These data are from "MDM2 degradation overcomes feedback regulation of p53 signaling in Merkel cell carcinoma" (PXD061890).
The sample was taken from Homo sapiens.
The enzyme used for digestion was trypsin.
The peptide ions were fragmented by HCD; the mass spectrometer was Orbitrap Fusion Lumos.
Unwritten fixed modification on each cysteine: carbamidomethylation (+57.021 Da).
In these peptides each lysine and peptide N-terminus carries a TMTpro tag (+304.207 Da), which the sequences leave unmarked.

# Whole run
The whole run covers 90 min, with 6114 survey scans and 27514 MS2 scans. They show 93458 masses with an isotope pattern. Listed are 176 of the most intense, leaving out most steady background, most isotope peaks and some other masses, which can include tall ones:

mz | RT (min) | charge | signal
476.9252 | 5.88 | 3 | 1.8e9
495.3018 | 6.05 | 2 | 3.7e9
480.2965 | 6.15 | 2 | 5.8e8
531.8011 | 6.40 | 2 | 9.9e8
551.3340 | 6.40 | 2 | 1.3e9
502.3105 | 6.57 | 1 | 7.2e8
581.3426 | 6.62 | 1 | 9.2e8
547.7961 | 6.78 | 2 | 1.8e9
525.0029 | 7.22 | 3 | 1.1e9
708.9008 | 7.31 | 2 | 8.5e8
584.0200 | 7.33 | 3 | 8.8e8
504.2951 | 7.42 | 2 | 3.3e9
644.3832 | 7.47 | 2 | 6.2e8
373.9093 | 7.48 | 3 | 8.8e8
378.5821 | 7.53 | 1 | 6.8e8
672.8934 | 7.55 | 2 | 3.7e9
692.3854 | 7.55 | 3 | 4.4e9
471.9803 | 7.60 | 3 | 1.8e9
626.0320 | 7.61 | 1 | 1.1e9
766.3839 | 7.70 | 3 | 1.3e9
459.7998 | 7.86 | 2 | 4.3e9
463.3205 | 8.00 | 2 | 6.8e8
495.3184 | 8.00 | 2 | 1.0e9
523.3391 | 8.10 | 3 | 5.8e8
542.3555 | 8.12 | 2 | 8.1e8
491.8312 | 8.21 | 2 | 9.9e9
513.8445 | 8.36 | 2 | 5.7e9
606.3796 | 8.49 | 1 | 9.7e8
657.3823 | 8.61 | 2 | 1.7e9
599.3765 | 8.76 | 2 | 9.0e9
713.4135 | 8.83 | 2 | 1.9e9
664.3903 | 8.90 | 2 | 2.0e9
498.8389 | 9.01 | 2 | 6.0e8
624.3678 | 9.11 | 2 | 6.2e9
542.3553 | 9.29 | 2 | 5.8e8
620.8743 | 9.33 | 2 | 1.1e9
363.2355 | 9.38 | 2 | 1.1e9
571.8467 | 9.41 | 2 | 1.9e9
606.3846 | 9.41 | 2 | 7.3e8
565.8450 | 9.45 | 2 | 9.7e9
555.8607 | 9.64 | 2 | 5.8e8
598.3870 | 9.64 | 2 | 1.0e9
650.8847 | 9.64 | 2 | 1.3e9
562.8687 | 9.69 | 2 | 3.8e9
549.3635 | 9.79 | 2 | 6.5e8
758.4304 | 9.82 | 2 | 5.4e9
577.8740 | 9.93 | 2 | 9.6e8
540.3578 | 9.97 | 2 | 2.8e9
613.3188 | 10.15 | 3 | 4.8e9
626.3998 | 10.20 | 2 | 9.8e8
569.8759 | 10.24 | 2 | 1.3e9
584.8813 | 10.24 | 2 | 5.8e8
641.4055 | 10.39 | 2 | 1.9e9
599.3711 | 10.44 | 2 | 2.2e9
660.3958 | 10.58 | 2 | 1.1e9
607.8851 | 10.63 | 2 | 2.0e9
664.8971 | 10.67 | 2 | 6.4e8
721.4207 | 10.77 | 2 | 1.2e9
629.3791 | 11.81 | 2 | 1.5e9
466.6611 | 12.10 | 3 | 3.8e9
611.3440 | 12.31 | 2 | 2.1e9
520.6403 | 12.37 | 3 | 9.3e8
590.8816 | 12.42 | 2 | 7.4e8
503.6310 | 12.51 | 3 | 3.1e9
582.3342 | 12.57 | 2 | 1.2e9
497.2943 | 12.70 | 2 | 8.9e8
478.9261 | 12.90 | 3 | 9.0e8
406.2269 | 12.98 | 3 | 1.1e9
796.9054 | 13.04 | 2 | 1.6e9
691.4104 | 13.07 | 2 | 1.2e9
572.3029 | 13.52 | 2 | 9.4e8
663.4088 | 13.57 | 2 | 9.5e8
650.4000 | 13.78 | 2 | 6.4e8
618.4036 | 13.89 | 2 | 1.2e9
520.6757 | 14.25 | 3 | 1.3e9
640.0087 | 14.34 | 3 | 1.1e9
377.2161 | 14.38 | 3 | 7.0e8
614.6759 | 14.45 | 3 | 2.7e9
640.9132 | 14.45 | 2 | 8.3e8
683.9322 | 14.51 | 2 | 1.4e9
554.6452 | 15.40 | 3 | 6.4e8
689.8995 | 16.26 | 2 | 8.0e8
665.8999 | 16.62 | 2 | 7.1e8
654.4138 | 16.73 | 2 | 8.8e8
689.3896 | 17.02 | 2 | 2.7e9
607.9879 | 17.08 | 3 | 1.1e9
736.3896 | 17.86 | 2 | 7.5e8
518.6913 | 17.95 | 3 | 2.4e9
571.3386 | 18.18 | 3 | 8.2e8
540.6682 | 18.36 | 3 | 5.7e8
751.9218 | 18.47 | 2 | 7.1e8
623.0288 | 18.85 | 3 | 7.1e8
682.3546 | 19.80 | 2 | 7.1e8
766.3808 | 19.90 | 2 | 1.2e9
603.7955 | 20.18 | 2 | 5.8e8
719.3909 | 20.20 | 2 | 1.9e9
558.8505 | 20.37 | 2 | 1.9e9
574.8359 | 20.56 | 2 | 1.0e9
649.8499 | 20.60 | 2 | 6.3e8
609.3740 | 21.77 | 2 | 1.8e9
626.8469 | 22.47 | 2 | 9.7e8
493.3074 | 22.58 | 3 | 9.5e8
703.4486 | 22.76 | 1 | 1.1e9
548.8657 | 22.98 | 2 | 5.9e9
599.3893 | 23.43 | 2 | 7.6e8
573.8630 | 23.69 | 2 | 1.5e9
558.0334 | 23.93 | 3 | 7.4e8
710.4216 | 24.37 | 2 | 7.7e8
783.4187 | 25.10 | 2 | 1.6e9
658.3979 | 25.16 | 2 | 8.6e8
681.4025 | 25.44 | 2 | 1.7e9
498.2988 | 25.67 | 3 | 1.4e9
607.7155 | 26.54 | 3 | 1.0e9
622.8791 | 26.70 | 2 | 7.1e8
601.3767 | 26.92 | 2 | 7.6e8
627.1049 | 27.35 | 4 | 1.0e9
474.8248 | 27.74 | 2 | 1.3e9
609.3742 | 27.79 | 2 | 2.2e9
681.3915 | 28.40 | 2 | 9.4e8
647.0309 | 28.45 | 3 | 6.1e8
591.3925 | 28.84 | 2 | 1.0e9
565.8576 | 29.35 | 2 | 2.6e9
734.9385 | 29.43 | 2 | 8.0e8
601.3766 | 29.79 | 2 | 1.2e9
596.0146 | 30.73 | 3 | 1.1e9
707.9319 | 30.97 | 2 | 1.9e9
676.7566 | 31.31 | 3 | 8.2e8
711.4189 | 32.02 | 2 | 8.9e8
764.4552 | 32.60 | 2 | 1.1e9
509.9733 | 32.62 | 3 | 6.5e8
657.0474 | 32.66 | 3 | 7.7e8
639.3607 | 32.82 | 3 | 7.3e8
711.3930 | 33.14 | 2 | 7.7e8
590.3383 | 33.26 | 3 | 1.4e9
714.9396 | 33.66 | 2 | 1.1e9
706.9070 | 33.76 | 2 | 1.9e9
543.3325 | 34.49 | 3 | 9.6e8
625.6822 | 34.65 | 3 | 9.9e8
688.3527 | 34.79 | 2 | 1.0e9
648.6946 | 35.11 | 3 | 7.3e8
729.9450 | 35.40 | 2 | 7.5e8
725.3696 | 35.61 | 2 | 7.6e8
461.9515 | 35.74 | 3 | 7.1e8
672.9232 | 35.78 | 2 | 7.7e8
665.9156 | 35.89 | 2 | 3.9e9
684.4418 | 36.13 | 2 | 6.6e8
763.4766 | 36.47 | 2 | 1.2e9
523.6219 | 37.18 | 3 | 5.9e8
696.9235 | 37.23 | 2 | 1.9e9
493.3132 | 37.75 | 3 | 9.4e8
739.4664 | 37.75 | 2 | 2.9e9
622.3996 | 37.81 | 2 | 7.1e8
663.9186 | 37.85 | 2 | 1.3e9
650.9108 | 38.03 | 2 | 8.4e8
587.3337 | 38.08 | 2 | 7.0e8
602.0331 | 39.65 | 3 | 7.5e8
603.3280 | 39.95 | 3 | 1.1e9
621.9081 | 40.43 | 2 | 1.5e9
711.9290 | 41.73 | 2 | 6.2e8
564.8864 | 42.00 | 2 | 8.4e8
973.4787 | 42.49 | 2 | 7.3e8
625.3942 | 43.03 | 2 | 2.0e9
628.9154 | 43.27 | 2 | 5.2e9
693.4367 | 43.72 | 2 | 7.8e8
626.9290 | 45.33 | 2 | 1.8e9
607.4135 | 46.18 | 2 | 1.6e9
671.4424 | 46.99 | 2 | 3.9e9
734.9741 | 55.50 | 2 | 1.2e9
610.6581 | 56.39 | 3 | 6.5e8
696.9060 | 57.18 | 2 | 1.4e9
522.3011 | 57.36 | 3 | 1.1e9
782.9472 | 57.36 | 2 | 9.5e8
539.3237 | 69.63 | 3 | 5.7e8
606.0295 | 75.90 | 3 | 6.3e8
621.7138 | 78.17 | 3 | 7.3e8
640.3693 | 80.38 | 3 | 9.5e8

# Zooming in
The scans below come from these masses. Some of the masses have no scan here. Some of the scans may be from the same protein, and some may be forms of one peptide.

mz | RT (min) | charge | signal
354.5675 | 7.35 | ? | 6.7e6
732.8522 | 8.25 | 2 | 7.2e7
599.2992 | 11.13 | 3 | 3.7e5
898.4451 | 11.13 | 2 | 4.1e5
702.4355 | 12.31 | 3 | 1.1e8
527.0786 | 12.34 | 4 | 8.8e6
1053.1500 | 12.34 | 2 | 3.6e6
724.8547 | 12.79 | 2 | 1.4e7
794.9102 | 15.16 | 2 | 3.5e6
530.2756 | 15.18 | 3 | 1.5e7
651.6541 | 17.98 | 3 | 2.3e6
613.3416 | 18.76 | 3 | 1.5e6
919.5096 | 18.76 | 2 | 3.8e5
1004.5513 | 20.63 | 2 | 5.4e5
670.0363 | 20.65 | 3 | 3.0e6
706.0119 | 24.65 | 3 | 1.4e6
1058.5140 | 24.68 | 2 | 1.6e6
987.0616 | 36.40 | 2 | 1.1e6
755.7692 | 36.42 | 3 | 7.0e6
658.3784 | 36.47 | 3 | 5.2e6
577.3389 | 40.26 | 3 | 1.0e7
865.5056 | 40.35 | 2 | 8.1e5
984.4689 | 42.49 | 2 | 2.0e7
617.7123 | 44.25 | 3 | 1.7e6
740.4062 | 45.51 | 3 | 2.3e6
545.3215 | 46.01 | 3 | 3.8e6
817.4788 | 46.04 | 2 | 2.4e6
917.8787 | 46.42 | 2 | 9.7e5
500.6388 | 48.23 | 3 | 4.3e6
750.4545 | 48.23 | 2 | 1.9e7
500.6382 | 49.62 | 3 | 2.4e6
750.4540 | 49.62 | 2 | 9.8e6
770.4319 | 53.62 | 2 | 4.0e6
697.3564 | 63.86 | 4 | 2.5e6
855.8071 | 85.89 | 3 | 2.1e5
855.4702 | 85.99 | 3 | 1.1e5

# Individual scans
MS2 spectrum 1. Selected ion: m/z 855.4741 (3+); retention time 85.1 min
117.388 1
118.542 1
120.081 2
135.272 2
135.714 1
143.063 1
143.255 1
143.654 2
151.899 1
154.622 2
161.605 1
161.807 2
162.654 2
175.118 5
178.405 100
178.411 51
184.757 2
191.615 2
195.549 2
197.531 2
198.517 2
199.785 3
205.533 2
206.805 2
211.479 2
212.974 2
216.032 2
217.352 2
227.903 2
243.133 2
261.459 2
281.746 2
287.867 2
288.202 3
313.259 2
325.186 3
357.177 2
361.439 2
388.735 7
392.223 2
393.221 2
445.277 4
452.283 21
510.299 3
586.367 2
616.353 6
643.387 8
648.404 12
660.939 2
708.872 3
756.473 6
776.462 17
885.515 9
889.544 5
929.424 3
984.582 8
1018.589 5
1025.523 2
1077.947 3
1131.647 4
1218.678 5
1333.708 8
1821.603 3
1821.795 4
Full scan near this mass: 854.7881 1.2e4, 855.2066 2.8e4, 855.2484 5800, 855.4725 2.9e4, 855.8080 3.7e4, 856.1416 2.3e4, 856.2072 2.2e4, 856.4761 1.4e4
Sequences that fit:
- FPVQLENVDSFVELGQVALR, 99%
Source protein: Nicastrin (NCSTN, Q92542)
Assigned peaks: y1 +R 175.118, y2 +L 288.202, y5 +QVA 586.367, y6 +G 643.387, y7 +L 756.473, y8 +E 885.515, y9 +V 984.582, y10 +F 1131.647, y11 +S 1218.678, y12 +D 1333.708, b1 +F 452.283, b3 +PV 648.404, b4 +Q 776.462, b5 +L 889.544, b6 +E 1018.589, internal PVQ 325.186, internal LEN 357.177, imm F 120.081

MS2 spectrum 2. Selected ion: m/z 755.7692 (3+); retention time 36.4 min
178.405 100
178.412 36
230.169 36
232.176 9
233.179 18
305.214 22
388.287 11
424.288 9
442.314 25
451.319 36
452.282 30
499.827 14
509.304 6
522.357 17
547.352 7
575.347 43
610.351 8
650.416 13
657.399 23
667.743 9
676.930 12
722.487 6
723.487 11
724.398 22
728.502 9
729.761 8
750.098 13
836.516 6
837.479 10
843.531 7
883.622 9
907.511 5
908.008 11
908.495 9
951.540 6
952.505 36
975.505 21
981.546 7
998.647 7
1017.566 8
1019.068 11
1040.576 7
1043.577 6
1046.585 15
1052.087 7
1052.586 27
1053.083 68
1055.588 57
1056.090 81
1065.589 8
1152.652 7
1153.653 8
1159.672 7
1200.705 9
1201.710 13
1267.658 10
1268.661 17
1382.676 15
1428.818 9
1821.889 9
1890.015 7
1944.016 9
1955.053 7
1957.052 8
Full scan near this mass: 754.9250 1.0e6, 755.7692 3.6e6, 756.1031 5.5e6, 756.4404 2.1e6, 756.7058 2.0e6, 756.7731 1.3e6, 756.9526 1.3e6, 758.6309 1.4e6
Sequences that fit:
- FGTNIDLSDDKK, 99%
Source protein: Lysine-specific demethylase 6A (KDM6A, O15550)
Assigned peaks: y1 +K 451.319, y2 +K 883.622, y2 2+ 442.314, y3 +D 998.647, y3 2+ 499.827, y5 +SD 1200.705, y6 2+ +L 657.399, y7 +D 1428.818, y11 2+ 907.511, b1 +F 452.282, b2 +G 509.304, b3 +T 610.351, b4 +N 724.398, b5 +I 837.479, b6 +D 952.505, b7 +L 1065.589, b9 +SD 1267.658, b10 +D 1382.676, a1 424.288, precursor-NH3 3+ 750.098, intact tag 305.214, y11 2+ iso1 908.008, y5 iso1 1201.710

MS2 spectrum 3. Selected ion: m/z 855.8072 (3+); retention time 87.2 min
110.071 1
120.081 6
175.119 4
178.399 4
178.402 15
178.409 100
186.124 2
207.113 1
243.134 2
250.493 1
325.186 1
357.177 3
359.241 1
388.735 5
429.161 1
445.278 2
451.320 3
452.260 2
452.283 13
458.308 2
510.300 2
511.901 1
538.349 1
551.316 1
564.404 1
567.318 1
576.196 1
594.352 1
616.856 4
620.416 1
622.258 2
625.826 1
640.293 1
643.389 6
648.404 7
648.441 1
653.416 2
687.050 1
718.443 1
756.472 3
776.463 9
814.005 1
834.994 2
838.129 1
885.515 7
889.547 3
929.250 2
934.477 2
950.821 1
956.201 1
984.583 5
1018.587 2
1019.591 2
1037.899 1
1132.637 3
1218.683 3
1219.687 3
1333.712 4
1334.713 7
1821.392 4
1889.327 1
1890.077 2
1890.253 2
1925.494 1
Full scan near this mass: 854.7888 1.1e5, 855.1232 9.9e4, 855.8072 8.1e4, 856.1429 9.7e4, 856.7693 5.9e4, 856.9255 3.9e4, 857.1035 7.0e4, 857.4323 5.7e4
Sequences that fit:
- FPVQLENVDSFVELGQVALR isolated at M+1, 99%
Source protein: Nicastrin (NCSTN, Q92542)
Assigned peaks: y1 +R 175.119, y3 +AL 359.241, y4 +V 458.308, y6 +GQ 643.389, y7 +L 756.472, y8 +E 885.515, y9 +V 984.583, y11 +SF 1218.683, y12 +D 1333.712, b1 +F 452.283, b3 +PV 648.404, b4 +Q 776.463, b5 +L 889.547, b6 +E 1018.587, b7 +N 1132.637, internal PVQ 325.186, internal LEN 357.177, internal PVQLE 567.318, imm F 120.081, b6 iso1 1019.591, y11 iso1 1219.687, y12 iso1 1334.713

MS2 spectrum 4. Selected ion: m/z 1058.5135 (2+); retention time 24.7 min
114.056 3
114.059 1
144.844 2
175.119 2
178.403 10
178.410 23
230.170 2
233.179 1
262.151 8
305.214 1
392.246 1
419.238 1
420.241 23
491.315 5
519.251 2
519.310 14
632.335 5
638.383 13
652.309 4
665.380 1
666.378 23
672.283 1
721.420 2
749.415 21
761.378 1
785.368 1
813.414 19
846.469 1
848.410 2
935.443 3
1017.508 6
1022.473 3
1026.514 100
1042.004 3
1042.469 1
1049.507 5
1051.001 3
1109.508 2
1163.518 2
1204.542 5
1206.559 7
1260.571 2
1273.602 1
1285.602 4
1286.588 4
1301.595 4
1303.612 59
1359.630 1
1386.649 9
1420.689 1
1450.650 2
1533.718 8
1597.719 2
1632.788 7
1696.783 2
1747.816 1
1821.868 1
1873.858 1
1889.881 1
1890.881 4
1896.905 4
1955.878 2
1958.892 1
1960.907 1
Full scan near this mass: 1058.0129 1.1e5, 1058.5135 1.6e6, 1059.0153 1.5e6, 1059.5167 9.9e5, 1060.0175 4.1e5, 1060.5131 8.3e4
Sequences that fit:
- DVFM[Oxidation]PPSSSSELQESR, 99%
Source protein: Methyl-CpG-binding domain protein 4 (MBD4, O95243)
Assigned peaks: y1 +R 175.119, y2 +S 262.151, y4 +QE 519.251, y5 +L 632.335, y6 +E 761.378, y7 +S 848.410, y8 +S 935.443, y9 +S 1022.473, y10 +S 1109.508, y11 +P 1206.559, y12 +P 1303.612, y12 2+ 652.309, y13 +M[Oxidation] 1450.650, y14 +F 1597.719, y15 +V 1696.783, b1 +D 420.241, b2 +V 519.310, b3 +F 666.378, b4 +M[Oxidation] 813.414, y12-H2O 1285.602, y12-NH3 1286.588, y13-CH4SO 1386.649, y14-CH4SO 1533.718, y15-CH4SO 1632.788, b4-CH4SO 749.415, b5-CH4SO 846.469, b11-CH4SO 1420.689, a1 392.246, a2 491.315, a3 638.383, precursor-CH4SO 2+ 1026.514, precursor-H2O 2+ 1049.507, intact tag 305.214

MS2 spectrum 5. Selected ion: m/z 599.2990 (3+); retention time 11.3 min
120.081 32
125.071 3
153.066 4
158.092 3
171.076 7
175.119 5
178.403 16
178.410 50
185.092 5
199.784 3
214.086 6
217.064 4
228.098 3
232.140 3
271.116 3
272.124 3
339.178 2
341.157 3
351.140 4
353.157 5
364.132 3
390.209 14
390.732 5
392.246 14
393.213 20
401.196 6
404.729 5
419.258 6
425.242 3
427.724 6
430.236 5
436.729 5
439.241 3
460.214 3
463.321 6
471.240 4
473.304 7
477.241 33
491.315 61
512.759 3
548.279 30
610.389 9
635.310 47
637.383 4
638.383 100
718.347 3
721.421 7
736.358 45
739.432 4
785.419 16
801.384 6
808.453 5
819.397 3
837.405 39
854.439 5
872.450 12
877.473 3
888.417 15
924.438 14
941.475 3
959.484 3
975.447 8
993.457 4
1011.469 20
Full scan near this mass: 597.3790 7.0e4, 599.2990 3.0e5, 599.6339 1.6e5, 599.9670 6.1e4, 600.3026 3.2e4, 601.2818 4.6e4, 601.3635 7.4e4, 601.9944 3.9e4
Sequences that fit:
- SVFM[Oxidation]SSTTSASGTGR, 99%
Source protein: E3 UFM1-protein ligase 1 (UFL1, O94874)
Assigned peaks: y1 +R 175.119, y2 +G 232.140, y4 +GT 390.209, y5 +S 477.241, y6 +A 548.279, y7 +S 635.310, y8 +T 736.358, y9 +T 837.405, y10 +S 924.438, y11 +S 1011.469, b1 +S 392.246, b2 +V 491.315, b3 +F 638.383, b4 +M[Oxidation] 785.419, b5 +S 872.450, b6 +S 959.484, y1-NH3 158.092, y5-NH3 460.214, y8-H2O 718.347, y9-H2O 819.397, y11-H2O 993.457, b2-H2O 473.304, b4-CH4SO 721.421, b5-CH4SO 808.453, b5-H2O 854.439, b6-H2O 941.475, a2 463.321, a3 610.389, imm F 120.081

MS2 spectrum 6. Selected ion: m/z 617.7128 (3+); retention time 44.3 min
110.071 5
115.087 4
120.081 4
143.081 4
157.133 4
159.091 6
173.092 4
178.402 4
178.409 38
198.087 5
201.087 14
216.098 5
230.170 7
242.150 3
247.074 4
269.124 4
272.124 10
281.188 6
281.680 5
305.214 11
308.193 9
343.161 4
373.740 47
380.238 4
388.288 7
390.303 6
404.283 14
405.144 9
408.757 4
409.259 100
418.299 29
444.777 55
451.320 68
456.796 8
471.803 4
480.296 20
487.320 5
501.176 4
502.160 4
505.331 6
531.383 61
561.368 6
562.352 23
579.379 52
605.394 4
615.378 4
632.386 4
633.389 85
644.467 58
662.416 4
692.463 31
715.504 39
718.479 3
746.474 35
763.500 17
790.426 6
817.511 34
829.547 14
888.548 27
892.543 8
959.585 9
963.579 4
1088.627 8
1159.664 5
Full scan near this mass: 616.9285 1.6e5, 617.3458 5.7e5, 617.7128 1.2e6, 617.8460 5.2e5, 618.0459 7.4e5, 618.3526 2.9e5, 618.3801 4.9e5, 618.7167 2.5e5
Sequences that fit:
- VTQLAAAEALQK, 99%
Source protein: Nicastrin (NCSTN, Q92542)
Assigned peaks: y1 +K 451.320, y2 +Q 579.379, y3 +L 692.463, y4 +A 763.500, y5 +E 892.543, y6 +A 963.579, b1 +V 404.283, b2 +T 505.331, b3 +Q 633.389, b4 +L 746.474, b5 +A 817.511, b6 +A 888.548, b7 +A 959.585, b8 +E 1088.627, b9 +A 1159.664, y2-H2O 561.368, y2-NH3 562.352, y2-NH3 2+ 281.680, y4-NH3 2+ 373.740, b2-H2O 487.320, b3-H2O 615.378, a3 605.394, a4 718.479, internal AA-CO 115.087, internal AA 143.081, internal AE-CO 173.092, internal AE 201.087, internal QL 242.150, internal AAE 272.124, internal AAAE 343.161, intact tag 305.214

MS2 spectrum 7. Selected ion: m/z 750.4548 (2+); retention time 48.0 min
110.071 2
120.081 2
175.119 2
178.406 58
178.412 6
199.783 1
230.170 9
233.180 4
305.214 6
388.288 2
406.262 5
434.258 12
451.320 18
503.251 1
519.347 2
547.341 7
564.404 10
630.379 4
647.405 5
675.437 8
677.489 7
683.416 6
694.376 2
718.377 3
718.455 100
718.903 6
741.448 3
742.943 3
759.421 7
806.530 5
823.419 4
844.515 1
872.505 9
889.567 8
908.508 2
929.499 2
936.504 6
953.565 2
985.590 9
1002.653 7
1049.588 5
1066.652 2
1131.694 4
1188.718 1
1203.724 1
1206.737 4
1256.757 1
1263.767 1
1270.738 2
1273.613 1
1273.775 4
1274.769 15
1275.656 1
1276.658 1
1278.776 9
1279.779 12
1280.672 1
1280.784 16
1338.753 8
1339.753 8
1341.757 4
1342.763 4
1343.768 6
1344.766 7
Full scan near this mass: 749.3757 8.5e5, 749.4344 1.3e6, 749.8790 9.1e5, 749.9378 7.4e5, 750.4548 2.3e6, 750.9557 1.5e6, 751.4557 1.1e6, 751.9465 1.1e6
Sequences that fit:
- ELM[Oxidation]ELLK, 99%
Source protein: Lymphoid-specific helicase (HELLS, Q9NRZ9)
Assigned peaks: y1 +K 451.320, y2 +L 564.404, y3 +L 677.489, y4 +E 806.530, y5 +M[Oxidation] 953.565, y6 +L 1066.652, b1 +E 434.258, b2 +L 547.341, b3 +M[Oxidation] 694.376, b4 +E 823.419, b5 +L 936.504, b6 +L 1049.588, y5-CH4SO 889.567, y6-CH4SO 1002.653, b3-CH4SO 630.379, b4-CH4SO 759.421, b5-CH4SO 872.505, b6-CH4SO 985.590, a1 406.262, a2 519.347, a5 908.508, precursor-CH4SO 2+ 718.455, precursor-H2O 2+ 741.448, intact tag 305.214

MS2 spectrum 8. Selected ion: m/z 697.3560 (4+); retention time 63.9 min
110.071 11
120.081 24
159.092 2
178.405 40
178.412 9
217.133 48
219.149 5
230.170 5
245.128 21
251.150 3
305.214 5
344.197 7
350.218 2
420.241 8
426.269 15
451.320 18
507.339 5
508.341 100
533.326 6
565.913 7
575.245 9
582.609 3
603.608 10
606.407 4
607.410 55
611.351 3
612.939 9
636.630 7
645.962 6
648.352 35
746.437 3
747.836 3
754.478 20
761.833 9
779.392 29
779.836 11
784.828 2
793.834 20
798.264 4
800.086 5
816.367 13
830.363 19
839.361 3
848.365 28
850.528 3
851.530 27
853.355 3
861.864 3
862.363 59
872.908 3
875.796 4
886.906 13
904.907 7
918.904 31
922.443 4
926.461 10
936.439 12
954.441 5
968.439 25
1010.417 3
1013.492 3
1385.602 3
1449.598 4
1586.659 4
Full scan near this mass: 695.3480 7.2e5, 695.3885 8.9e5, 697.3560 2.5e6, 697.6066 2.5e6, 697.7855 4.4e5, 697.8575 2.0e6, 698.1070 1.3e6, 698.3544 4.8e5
Sequences that fit:
- DIDMFSM[Oxidation]CEHHLVPFVGK, 99%
Source protein: GTP cyclohydrolase 1 (GCH1, P30793)
Assigned peaks: y1 +K 451.320, y2 +G 508.341, y3 +V 607.410, y4 +F 754.478, y5 +P 851.530, y5 2+ 426.269, b1 +D 420.241, b2 +I 533.326, b3 +D 648.352, b4 +M 779.392, b5 +F 926.461, b6 +S 1013.492, b9 +M[Oxidation]CE 1449.598, b10 +H 1586.659, b10 2+ 793.834, b11 2+ +H 862.363, b11 3+ 575.245, b12 2+ +L 918.904, b12 3+ 612.939, b13 2+ +V 968.439, b13 3+ 645.962, b9-CH4SO 1385.602, b10-H2O 2+ 784.828, b11-H2O 2+ 853.355, internal PF-CO 217.133, internal PF 245.128, internal HL 251.150, internal VPF 344.197, internal HLV 350.218, imm H 110.071, imm F 120.081, intact tag 305.214

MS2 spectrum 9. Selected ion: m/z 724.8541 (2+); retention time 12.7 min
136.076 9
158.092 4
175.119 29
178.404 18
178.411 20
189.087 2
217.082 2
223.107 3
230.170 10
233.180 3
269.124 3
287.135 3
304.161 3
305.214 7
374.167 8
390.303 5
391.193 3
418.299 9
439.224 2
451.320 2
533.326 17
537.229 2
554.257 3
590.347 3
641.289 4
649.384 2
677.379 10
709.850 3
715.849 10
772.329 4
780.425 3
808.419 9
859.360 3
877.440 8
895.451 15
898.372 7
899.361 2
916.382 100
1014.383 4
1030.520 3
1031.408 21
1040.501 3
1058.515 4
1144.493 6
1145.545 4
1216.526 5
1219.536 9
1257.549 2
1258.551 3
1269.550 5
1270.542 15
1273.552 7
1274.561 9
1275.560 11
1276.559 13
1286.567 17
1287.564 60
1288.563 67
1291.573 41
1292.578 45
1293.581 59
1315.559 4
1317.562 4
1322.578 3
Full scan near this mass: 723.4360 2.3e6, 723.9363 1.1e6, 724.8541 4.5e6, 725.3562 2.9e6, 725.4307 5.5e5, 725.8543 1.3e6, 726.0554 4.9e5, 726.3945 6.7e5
Sequences that fit:
- LDGSMSYSER, 99%
Source protein: Lymphoid-specific helicase (HELLS, Q9NRZ9)
Assigned peaks: y1 +R 175.119, y2 +E 304.161, y3 +S 391.193, y4 +Y 554.257, y5 +S 641.289, y6 +M 772.329, y7 +S 859.360, y8 +G 916.382, y9 +D 1031.408, b1 +L 418.299, b2 +D 533.326, b3 +G 590.347, b4 +S 677.379, b5 +M 808.419, b6 +S 895.451, b7 +Y 1058.515, b8 +S 1145.545, y1-NH3 158.092, y2-NH3 287.135, y3-NH3 374.167, y4-NH3 537.229, y8-H2O 898.372, y8-NH3 899.361, y9-NH3 1014.383, b6-H2O 877.440, b7-H2O 1040.501, a1 390.303, a4 649.384, a5 780.425, a7 1030.520, precursor-H2O 2+ 715.849, imm Y 136.076, intact tag 305.214

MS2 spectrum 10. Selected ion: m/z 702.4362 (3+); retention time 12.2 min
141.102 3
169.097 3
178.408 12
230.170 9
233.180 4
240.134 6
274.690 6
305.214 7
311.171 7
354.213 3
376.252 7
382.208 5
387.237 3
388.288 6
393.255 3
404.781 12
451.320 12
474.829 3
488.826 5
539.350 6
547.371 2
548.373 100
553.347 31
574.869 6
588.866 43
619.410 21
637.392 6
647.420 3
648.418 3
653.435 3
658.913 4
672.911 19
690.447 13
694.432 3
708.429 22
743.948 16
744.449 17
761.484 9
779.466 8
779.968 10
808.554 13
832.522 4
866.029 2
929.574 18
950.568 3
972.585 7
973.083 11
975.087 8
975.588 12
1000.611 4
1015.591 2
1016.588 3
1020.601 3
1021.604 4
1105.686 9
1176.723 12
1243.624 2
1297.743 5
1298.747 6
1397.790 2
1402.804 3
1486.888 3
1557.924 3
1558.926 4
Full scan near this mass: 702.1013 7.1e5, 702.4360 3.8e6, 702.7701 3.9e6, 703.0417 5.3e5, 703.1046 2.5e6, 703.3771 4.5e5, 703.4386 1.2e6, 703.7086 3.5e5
Sequences that fit:
- AKPAEAPAAAAPK, 99%
Source protein: Dihydrolipoyllysine-residue succinyltransferase component of 2-oxoglutarate dehydrogenase complex, mitochondrial (DLST, P36957)
Assigned peaks: y1 +K 451.320, y2 +P 548.373, y2 2+ 274.690, y3 +A 619.410, y4 +A 690.447, y5 +A 761.484, y6 +A 832.522, y7 +P 929.574, y8 +A 1000.611, y11 +PAE 1297.743, b1 +A 376.252, b2 +K 808.554, b2 2+ 404.781, b4 2+ +PA 488.826, b5 +E 1105.686, b5 2+ 553.347, b6 +A 1176.723, b6 2+ 588.866, b7 2+ +P 637.392, b8 2+ +A 672.911, b9 2+ +A 708.429, b10 +A 1486.888, b10 2+ 743.948, b11 +A 1557.924, b11 2+ 779.466, internal PA-CO 141.102, internal PA 169.097, internal APA 240.134, internal APAA 311.171, internal PAAAA 382.208, intact tag 305.214, b10 2+ iso1 744.449, b11 2+ iso1 779.968, y11 iso1 1298.747, b11 iso1 1558.926

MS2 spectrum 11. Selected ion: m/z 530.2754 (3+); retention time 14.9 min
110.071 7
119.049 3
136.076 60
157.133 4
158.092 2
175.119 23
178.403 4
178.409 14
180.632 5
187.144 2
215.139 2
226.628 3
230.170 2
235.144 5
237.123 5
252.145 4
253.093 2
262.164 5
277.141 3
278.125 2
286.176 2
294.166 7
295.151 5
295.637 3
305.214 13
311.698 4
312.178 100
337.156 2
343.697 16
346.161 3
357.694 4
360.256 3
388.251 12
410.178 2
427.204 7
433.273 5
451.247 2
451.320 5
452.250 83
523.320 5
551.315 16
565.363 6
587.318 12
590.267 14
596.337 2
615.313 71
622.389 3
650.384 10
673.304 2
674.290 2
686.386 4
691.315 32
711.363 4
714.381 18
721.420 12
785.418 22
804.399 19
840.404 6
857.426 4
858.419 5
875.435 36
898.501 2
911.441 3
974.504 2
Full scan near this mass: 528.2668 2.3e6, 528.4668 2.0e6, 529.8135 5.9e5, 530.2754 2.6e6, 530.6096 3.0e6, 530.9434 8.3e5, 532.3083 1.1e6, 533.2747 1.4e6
Sequences that fit:
- M[Oxidation]YVALTYDHR, 99%
Source protein: Dihydrolipoyllysine-residue succinyltransferase component of 2-oxoglutarate dehydrogenase complex, mitochondrial (DLST, P36957)
Assigned peaks: y1 +R 175.119, y2 +H 312.178, y3 +D 427.204, y4 +Y 590.267, y4 2+ 295.637, y5 +T 691.315, y5 2+ 346.161, y6 +L 804.399, y7 +A 875.435, y8 +V 974.504, b1 +M[Oxidation] 452.250, b2 +Y 615.313, b3 +V 714.381, b4 +A 785.418, b5 +L 898.501, y1-NH3 158.092, y2-H2O 294.166, y2-NH3 295.151, y3-NH3 410.178, y5-H2O 673.304, y5-NH3 674.290, y5-H2O 2+ 337.156, y7-H2O 857.426, b2-CH4SO 551.315, b3-CH4SO 650.384, b4-CH4SO 721.420, a2 587.318, a3 686.386, internal LT-CO 187.144, internal LT 215.139, internal DH 253.093, internal ALT 286.176, imm H 110.071, imm Y 136.076, intact tag 305.214

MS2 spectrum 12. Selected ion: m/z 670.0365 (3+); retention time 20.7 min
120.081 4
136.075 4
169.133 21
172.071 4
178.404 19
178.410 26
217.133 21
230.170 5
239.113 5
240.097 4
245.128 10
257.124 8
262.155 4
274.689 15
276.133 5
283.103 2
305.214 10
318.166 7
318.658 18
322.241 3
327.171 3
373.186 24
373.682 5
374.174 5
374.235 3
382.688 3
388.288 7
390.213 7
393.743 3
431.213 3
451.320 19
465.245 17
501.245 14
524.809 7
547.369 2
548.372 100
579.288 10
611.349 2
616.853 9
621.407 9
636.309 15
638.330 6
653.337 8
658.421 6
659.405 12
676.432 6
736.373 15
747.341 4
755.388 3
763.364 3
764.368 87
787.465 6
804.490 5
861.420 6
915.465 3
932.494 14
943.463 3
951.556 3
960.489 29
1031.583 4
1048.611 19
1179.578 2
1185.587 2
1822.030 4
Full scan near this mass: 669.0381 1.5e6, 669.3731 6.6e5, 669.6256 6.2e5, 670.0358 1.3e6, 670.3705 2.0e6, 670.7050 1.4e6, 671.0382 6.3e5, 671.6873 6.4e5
Sequences that fit:
- CNGQPVPFQQPK, 99%
Source protein: Lymphoid-specific helicase (HELLS, Q9NRZ9)
Assigned peaks: y1 +K 451.320, y2 +P 548.372, y2 2+ 274.689, y3 +Q 676.432, y4 +Q 804.490, y5 +F 951.556, y6 +P 1048.611, y6 2+ 524.809, b1 +C 465.245, b2 +N 579.288, b3 +G 636.309, b4 +Q 764.368, b5 +P 861.420, b6 +V 960.489, y3-H2O 658.421, y3-NH3 659.405, y4-NH3 787.465, y6-NH3 1031.583, b4-NH3 747.341, b6-NH3 943.463, a4 736.373, a6 932.494, internal NG 172.071, internal PF-CO 217.133, internal PF 245.128, internal QQ 257.124, internal FQ 276.133, internal PFQ 373.186, internal PFQQ 501.245, imm F 120.081, intact tag 305.214

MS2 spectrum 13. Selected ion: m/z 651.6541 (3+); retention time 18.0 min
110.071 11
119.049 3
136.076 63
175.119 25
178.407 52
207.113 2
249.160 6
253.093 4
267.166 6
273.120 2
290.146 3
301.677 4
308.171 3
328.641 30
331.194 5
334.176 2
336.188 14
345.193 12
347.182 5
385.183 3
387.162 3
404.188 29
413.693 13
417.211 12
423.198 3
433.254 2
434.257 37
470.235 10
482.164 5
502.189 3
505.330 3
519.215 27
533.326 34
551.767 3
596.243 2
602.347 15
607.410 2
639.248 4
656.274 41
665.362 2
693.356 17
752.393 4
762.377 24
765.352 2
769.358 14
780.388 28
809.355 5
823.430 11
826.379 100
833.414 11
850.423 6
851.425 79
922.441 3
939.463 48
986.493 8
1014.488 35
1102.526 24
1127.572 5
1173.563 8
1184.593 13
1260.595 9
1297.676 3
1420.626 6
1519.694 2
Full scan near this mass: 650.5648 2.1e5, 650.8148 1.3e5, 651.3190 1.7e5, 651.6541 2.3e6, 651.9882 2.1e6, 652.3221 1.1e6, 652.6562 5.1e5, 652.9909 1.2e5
Sequences that fit:
- EVCSAYLGLHDNDR, 99%
Source protein: Putative RNA-binding protein Luc7-like 2 (LUC7L2, Q9Y383) (or a close relative)
Assigned peaks: y1 +R 175.119, y2 +D 290.146, y3 +N 404.188, y4 +D 519.215, y5 +H 656.274, y5 2+ 328.641, y6 +L 769.358, y6 2+ 385.183, y7 +G 826.379, y7 2+ 413.693, y8 +L 939.463, y8 2+ 470.235, y9 +Y 1102.526, y9 2+ 551.767, y10 +A 1173.563, y11 +S 1260.595, y12 +C 1420.626, y13 +V 1519.694, b1 +E 434.257, b2 +V 533.326, b3 +C 693.356, b4 +S 780.388, b5 +A 851.425, b6 +Y 1014.488, b7 +L 1127.572, b8 +G 1184.593, b9 +L 1297.676, y2-NH3 273.120, y3-NH3 387.162, y4-NH3 502.189, y5-NH3 639.248, y7-NH3 809.355, y8-NH3 922.441, b4-H2O 762.377, b5-H2O 833.414, a2 505.330, a3 665.362, a4 752.393, a5 823.430, a6 986.493, internal HD 253.093, internal GLH 308.171, internal YLG 334.176, internal GLHD 423.198, internal HDND 482.164, imm H 110.071, imm Y 136.076

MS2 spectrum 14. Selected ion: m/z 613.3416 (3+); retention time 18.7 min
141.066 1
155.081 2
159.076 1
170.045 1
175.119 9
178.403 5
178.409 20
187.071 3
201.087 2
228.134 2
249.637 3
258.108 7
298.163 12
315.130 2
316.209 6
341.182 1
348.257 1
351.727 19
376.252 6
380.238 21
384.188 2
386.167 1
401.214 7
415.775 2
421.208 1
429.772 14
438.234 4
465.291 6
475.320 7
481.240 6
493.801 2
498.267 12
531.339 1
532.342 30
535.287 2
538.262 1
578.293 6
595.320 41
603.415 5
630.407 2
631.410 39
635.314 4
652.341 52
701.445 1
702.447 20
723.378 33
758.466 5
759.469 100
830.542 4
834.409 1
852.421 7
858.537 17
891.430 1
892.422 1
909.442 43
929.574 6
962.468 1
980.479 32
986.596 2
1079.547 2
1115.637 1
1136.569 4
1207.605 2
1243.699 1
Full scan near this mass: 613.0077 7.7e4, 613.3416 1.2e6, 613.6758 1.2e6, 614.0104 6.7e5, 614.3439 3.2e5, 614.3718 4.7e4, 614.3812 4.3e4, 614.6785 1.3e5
Sequences that fit:
- AVGVAGVAGEAGPPPER, 99%
Source protein: DENN domain-containing protein 2B (DENND2B, P78524)
Assigned peaks: y1 +R 175.119, y3 +PE 401.214, y4 +P 498.267, y4 2+ 249.637, y5 +P 595.320, y5 2+ 298.163, y6 +G 652.341, y7 +A 723.378, y8 +E 852.421, y9 +G 909.442, y10 +A 980.479, y11 +V 1079.547, y12 +G 1136.569, y13 +A 1207.605, b1 +A 376.252, b2 +V 475.320, b3 +G 532.342, b4 +V 631.410, b5 +A 702.447, b6 +G 759.469, b7 +V 858.537, b8 +A 929.574, b9 +G 986.596, b10 +E 1115.637, b12 +AG 1243.699, y3-NH3 384.188, y4-NH3 481.240, y5-NH3 578.293, y6-NH3 635.314, y8-H2O 834.409, y9-H2O 891.430, y9-NH3 892.422, y10-H2O 962.468, a1 348.257, a4 603.415, a7 830.542, internal GP 155.081, internal GE-CO 159.076, internal GE 187.071, internal EA 201.087, internal GVA 228.134, internal AGE 258.108, internal GEAG 315.130, internal PPPE 421.208

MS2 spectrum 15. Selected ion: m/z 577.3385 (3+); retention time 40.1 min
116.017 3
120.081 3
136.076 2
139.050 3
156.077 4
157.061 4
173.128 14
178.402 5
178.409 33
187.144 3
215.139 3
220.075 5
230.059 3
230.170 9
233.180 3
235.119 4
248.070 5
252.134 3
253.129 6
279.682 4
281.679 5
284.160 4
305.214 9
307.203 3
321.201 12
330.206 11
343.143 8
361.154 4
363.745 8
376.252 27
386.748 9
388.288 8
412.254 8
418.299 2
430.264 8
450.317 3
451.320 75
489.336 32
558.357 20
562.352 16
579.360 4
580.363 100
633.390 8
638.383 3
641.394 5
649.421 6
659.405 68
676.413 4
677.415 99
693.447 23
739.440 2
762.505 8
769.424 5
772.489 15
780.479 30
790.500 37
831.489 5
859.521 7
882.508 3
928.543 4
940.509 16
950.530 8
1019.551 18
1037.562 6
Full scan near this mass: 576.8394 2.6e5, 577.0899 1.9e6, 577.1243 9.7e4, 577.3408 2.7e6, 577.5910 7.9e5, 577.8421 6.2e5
Sequences that fit:
- AISTICSLEK, 99%
Source protein: Anaphase-promoting complex subunit 7 (ANAPC7, Q9UJX3)
Assigned peaks: y1 +K 451.320, y2 +E 580.363, y3 +L 693.447, y4 +S 780.479, y5 +C 940.509, b1 +A 376.252, b2 +I 489.336, b4 +ST 677.415, b5 +I 790.500, b6 +C 950.530, b7 +S 1037.562, y2-H2O 562.352, y2-H2O 2+ 281.679, b3-H2O 558.357, b4-H2O 659.405, b5-H2O 772.489, b7-H2O 1019.551, a4 649.421, a5 762.505, internal TI-CO 187.144, internal TI 215.139, internal CS-CO 220.075, internal CS-H2O 230.059, internal CS 248.070, internal ICS-H2O 343.143, internal ICS 361.154, intact tag 305.214

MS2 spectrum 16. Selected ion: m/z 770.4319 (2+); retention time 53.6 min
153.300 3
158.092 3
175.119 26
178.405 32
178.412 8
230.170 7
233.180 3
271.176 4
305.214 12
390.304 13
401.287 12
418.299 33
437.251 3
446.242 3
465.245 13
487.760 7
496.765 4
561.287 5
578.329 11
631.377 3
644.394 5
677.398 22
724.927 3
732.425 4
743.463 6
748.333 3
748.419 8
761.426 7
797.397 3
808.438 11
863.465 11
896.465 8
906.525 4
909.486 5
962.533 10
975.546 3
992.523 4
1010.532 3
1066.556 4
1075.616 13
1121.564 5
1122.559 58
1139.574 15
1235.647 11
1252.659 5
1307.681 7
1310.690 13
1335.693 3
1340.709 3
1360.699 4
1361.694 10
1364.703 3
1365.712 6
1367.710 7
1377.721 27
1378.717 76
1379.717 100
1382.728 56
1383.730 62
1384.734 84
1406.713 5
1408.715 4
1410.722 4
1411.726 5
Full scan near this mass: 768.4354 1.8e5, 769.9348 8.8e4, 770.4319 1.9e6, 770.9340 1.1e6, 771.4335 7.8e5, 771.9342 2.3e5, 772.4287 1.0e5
Sequences that fit:
- LPEVYCVISR, 60%
- LPEVYCIVSR, 35%
Source protein: DENN domain-containing protein 2B (DENND2B, P78524), if the peptide is right
Assigned peaks, assuming the first: y1 +R 175.119, y6 797.397, y7 +V 896.465, y9 +PE 1122.559, b1 +L 418.299, b3 +PE 644.394, b4 +V 743.463, b5 +Y 906.525, b6 +C 1066.556, y1-NH3 158.092, a1 390.304, precursor-H2O 2+ 761.426, intact tag 305.214

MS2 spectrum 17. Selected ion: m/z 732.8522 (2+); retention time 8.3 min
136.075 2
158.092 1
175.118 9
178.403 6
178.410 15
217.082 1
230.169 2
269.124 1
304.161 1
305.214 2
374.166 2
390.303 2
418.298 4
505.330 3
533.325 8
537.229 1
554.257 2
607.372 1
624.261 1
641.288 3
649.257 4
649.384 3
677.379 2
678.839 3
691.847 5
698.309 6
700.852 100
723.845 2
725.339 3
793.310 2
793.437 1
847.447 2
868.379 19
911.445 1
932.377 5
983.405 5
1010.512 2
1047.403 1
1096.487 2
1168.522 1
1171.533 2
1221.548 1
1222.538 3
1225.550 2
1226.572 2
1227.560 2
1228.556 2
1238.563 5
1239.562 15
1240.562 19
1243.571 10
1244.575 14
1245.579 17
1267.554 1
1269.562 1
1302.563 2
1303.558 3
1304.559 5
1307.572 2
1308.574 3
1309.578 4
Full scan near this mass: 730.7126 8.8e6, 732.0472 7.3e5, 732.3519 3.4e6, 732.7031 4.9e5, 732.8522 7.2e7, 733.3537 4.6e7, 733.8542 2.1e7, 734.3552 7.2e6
Relative to scan 9, this peptide measures about 16.00 Da heavier. Recurring here: that scan's b1, b2, b4, y1, y2, y4 and y5. Shifted by that mass: scan 9's b6 to 911.445, y8 to 932.377, y9 to 1047.403.
Sequences that fit:
- LDGSM[Oxidation]SYSER, 90%
Source protein: Lymphoid-specific helicase (HELLS, Q9NRZ9)
Assigned peaks: y1 +R 175.118, y2 +E 304.161, y4 +YS 554.257, y5 +S 641.288, y8 +GSM[Oxidation] 932.377, y9 +D 1047.403, b1 +L 418.298, b2 +D 533.325, b4 +GS 677.379, b6 +M[Oxidation]S 911.445, y1-NH3 158.092, y3-NH3 374.166, y4-NH3 537.229, y5-NH3 624.261, y8-CH4SO 868.379, y9-CH4SO 983.405, b6-CH4SO 847.447, b7-CH4SO 1010.512, a1 390.303, a2 505.330, a4 649.384, precursor-CH4SO 2+ 700.852, precursor-H2O 2+ 723.845, imm Y 136.075, intact tag 305.214

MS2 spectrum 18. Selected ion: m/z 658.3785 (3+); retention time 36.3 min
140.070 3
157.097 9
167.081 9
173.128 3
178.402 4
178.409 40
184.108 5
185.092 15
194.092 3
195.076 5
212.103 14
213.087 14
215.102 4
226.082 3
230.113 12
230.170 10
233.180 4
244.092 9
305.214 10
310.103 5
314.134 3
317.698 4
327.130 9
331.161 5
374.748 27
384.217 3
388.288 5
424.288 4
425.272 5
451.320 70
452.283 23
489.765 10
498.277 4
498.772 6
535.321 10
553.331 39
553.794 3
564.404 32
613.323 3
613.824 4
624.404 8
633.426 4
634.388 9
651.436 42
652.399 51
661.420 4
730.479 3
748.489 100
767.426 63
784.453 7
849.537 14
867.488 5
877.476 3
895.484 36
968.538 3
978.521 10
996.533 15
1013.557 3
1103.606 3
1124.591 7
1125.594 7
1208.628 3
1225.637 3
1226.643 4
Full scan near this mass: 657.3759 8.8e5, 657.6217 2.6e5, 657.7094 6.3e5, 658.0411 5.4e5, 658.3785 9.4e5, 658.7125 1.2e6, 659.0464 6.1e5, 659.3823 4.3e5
Sequences that fit:
- FTVDQTQTPSLK, 99%
Source protein: CLIP-associating protein 2 (CLASP2, O75122)
Assigned peaks: y1 +K 451.320, y2 +L 564.404, y3 +S 651.436, y4 +P 748.489, y4 2+ 374.748, y5 +T 849.537, y5 2+ 425.272, b1 +F 452.283, b2 +T 553.331, b3 +V 652.399, b4 +D 767.426, b5 +Q 895.484, b6 +T 996.533, b7 +Q 1124.591, b8 +T 1225.637, y3-H2O 633.426, y4-H2O 730.479, b2-H2O 535.321, b3-H2O 634.388, b5-H2O 877.476, b6-H2O 978.521, a1 424.288, a3 624.404, a5 867.488, a6 968.538, internal PS-CO 157.097, internal PS-H2O 167.081, internal PS 185.092, internal QT-H2O 212.103, internal VD 215.102, internal QT 230.113, internal DQ 244.092, internal TQT 331.161, intact tag 305.214, b7 iso1 1125.594, b8 iso1 1226.643

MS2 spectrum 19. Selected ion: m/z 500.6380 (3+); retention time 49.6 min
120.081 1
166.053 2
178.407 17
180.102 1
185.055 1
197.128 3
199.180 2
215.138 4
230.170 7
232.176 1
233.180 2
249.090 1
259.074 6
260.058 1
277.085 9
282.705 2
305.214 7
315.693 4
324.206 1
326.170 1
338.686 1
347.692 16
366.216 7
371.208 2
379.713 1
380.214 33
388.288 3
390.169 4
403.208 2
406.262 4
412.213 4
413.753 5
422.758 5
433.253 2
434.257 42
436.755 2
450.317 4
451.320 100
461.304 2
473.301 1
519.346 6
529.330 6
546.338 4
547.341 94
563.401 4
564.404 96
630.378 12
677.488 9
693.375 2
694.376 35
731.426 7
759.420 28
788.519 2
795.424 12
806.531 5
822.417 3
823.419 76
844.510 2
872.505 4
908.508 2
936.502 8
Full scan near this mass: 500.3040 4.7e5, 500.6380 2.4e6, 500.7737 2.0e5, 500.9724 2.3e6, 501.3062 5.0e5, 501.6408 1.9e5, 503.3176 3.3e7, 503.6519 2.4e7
Same neutral mass as scan 7, at another charge, but 2 min later. Shared peaks include scan 7's b2, b3, b4, b5, y1, y2, y3 and y4.
Sequences that fit:
- ELM[Oxidation]ELLK, 99%
Source protein: Lymphoid-specific helicase (HELLS, Q9NRZ9)
Assigned peaks: y1 +K 451.320, y2 +L 564.404, y2 2+ 282.705, y3 +L 677.488, y4 +E 806.531, b1 +E 434.257, b2 +L 547.341, b3 +M[Oxidation] 694.376, b4 +E 823.419, b5 +L 936.502, y4-H2O 788.519, b2-H2O 529.330, b3-CH4SO 630.378, b4-CH4SO 759.420, b5-CH4SO 872.505, a1 406.262, a2 519.346, a4 795.424, a5 908.508, internal M[Oxidation]E-CO 249.090, internal M[Oxidation]E-H2O 259.074, internal M[Oxidation]E 277.085, internal LM[Oxidation]E 390.169, intact tag 305.214

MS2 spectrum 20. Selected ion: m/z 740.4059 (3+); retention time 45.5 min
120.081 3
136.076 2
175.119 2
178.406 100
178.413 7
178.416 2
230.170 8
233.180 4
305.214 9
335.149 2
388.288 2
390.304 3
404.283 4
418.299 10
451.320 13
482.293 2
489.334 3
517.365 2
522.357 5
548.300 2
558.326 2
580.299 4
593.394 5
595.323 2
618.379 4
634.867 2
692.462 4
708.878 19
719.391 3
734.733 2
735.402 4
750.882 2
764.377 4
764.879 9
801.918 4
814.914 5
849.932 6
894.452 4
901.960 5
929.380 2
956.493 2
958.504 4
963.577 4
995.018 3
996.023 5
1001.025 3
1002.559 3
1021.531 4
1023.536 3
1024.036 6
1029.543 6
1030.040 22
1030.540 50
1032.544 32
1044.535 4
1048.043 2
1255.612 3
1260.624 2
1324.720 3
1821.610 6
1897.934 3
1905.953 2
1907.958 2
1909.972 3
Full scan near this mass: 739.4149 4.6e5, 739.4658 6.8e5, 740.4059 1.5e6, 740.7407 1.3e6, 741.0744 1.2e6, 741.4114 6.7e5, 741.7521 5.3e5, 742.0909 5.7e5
Sequences that fit:
- LAETQEEISAEVAAK + a sodium ion in place of a proton (+21.982 Da) (site open), 40%
Source protein: Putative RNA-binding protein Luc7-like 2 (LUC7L2, Q9Y383), if the peptide is right
Assigned peaks: y1 +K 451.320, y2 +A 522.357, y3 +A 593.394, y4 +V 692.462, b1 +L 418.299, b2 +A 489.334, b3 +E 618.379, a1 390.304, precursor-NH3 3+ 734.733, intact tag 305.214

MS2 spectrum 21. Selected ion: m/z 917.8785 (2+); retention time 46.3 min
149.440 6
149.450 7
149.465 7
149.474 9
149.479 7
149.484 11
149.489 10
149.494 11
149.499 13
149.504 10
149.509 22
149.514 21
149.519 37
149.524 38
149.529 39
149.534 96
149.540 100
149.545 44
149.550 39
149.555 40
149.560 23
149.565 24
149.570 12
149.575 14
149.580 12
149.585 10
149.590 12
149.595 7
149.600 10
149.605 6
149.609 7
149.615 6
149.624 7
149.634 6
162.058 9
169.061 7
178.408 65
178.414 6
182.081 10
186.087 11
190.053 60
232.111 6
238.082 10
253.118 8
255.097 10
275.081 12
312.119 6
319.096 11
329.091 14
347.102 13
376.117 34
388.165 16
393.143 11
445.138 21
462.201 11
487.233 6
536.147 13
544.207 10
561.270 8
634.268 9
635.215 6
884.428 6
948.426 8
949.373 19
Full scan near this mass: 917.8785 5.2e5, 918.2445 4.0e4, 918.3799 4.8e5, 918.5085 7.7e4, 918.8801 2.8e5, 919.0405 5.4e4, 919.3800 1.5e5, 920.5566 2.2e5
Sequences that fit: unknown

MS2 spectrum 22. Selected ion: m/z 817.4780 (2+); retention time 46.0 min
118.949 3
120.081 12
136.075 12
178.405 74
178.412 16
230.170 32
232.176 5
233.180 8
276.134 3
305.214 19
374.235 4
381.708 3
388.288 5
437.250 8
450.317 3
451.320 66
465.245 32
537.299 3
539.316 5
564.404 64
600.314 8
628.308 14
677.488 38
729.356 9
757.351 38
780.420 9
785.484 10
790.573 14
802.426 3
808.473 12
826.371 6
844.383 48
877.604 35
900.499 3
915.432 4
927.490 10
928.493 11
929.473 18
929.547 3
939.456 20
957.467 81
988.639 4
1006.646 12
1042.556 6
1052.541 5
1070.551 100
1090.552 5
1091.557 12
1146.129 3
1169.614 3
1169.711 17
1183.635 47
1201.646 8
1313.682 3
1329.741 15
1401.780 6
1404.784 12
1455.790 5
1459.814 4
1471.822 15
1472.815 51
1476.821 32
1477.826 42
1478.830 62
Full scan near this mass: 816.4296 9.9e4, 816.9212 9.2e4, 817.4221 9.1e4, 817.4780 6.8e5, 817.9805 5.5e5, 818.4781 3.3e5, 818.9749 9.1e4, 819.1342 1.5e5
Sequences that fit:
- CYESLILK, 99%
Source protein: Lysine-specific demethylase 6A (KDM6A, O15550) (or a close relative)
Assigned peaks: y1 +K 451.320, y2 +L 564.404, y3 +I 677.488, y4 +L 790.573, y5 +S 877.604, y6 +E 1006.646, y7 +Y 1169.711, b1 +C 465.245, b2 +Y 628.308, b3 +E 757.351, b4 +S 844.383, b5 +L 957.467, b6 +I 1070.551, b7 +L 1183.635, y6-H2O 988.639, b4-H2O 826.371, b5-H2O 939.456, b6-H2O 1052.541, a1 437.250, a2 600.314, a3 729.356, a5 929.473, a6 1042.556, precursor-H2O 2+ 808.473, imm Y 136.075, intact tag 305.214

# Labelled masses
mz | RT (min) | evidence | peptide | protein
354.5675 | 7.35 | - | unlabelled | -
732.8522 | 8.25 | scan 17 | LDGSM[Oxidation]SYSER | HELLS
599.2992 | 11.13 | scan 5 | SVFM[Oxidation]SSTTSASGTGR | UFL1
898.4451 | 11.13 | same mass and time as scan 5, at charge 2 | SVFM[Oxidation]SSTTSASGTGR | UFL1
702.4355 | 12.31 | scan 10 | AKPAEAPAAAAPK | DLST
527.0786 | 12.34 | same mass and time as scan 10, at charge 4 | AKPAEAPAAAAPK | DLST
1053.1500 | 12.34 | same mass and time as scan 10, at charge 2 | AKPAEAPAAAAPK | DLST
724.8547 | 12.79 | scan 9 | LDGSMSYSER | HELLS
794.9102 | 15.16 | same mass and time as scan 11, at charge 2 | M[Oxidation]YVALTYDHR | DLST
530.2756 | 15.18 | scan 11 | M[Oxidation]YVALTYDHR | DLST
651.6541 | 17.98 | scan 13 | EVCSAYLGLHDNDR | LUC7L2 (or a close relative)
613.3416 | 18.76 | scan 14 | AVGVAGVAGEAGPPPER | DENND2B
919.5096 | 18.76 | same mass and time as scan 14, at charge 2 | AVGVAGVAGEAGPPPER | DENND2B
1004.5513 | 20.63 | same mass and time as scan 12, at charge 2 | CNGQPVPFQQPK | HELLS
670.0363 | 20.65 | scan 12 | CNGQPVPFQQPK | HELLS
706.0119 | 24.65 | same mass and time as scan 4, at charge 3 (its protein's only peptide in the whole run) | DVFM[Oxidation]PPSSSSELQESR | MBD4 (rests on one peptide)
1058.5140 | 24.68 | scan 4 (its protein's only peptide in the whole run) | DVFM[Oxidation]PPSSSSELQESR | MBD4 (rests on one peptide)
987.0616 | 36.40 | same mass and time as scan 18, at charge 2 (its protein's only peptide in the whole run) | FTVDQTQTPSLK | CLASP2 (rests on one peptide)
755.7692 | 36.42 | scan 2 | FGTNIDLSDDKK | KDM6A
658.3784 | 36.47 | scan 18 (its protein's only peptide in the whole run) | FTVDQTQTPSLK | CLASP2 (rests on one peptide)
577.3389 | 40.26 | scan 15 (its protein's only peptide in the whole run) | AISTICSLEK | ANAPC7 (rests on one peptide)
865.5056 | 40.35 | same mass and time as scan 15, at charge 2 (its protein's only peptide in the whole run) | AISTICSLEK | ANAPC7 (rests on one peptide)
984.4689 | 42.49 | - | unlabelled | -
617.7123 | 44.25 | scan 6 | VTQLAAAEALQK | NCSTN
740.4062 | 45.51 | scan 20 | LAETQEEISAEVAAK and a sodium ion in place of a proton (+21.982 Da), position not fixed by the fragments (only a guess) | LUC7L2, if the peptide is right
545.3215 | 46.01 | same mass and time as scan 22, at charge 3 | CYESLILK | KDM6A (or a close relative)
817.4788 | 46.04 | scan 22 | CYESLILK | KDM6A (or a close relative)
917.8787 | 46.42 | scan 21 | unlabelled | -
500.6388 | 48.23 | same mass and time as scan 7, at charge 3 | ELM[Oxidation]ELLK | HELLS
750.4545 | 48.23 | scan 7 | ELM[Oxidation]ELLK | HELLS
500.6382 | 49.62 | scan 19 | ELM[Oxidation]ELLK | HELLS
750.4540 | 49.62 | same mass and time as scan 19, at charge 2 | ELM[Oxidation]ELLK | HELLS
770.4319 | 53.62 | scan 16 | LPEVYCVISR (uncertain) | DENND2B, if the peptide is right
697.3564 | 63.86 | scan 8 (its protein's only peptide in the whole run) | DIDMFSM[Oxidation]CEHHLVPFVGK | GCH1 (rests on one peptide)
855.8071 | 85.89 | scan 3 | FPVQLENVDSFVELGQVALR isolated at M+1 | NCSTN
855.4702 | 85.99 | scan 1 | FPVQLENVDSFVELGQVALR | NCSTN

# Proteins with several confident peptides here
- Scans 1, 3 and 6: 2 peptides of Nicastrin (NCSTN, Q92542). These scans cover residues 303-314 and 352-371 of its 709 residues.
- Scans 2 and 22: 2 peptides of Lysine-specific demethylase 6A (KDM6A, O15550). These scans cover residues 79-86 and 1084-1095 of its 1401 residues. 1 of the peptides could also come from a close relative.
- Scans 7, 9, 12, 17 and 19: 3 peptides of Lymphoid-specific helicase (HELLS, Q9NRZ9). These scans cover residues 205-216, 645-654 and 770-776 of its 838 residues.
- Scans 10 and 11: 2 peptides of Dihydrolipoyllysine-residue succinyltransferase component of 2-oxoglutarate dehydrogenase complex, mitochondrial (DLST, P36957). These scans cover residues 153-165 and 416-425 of its 453 residues.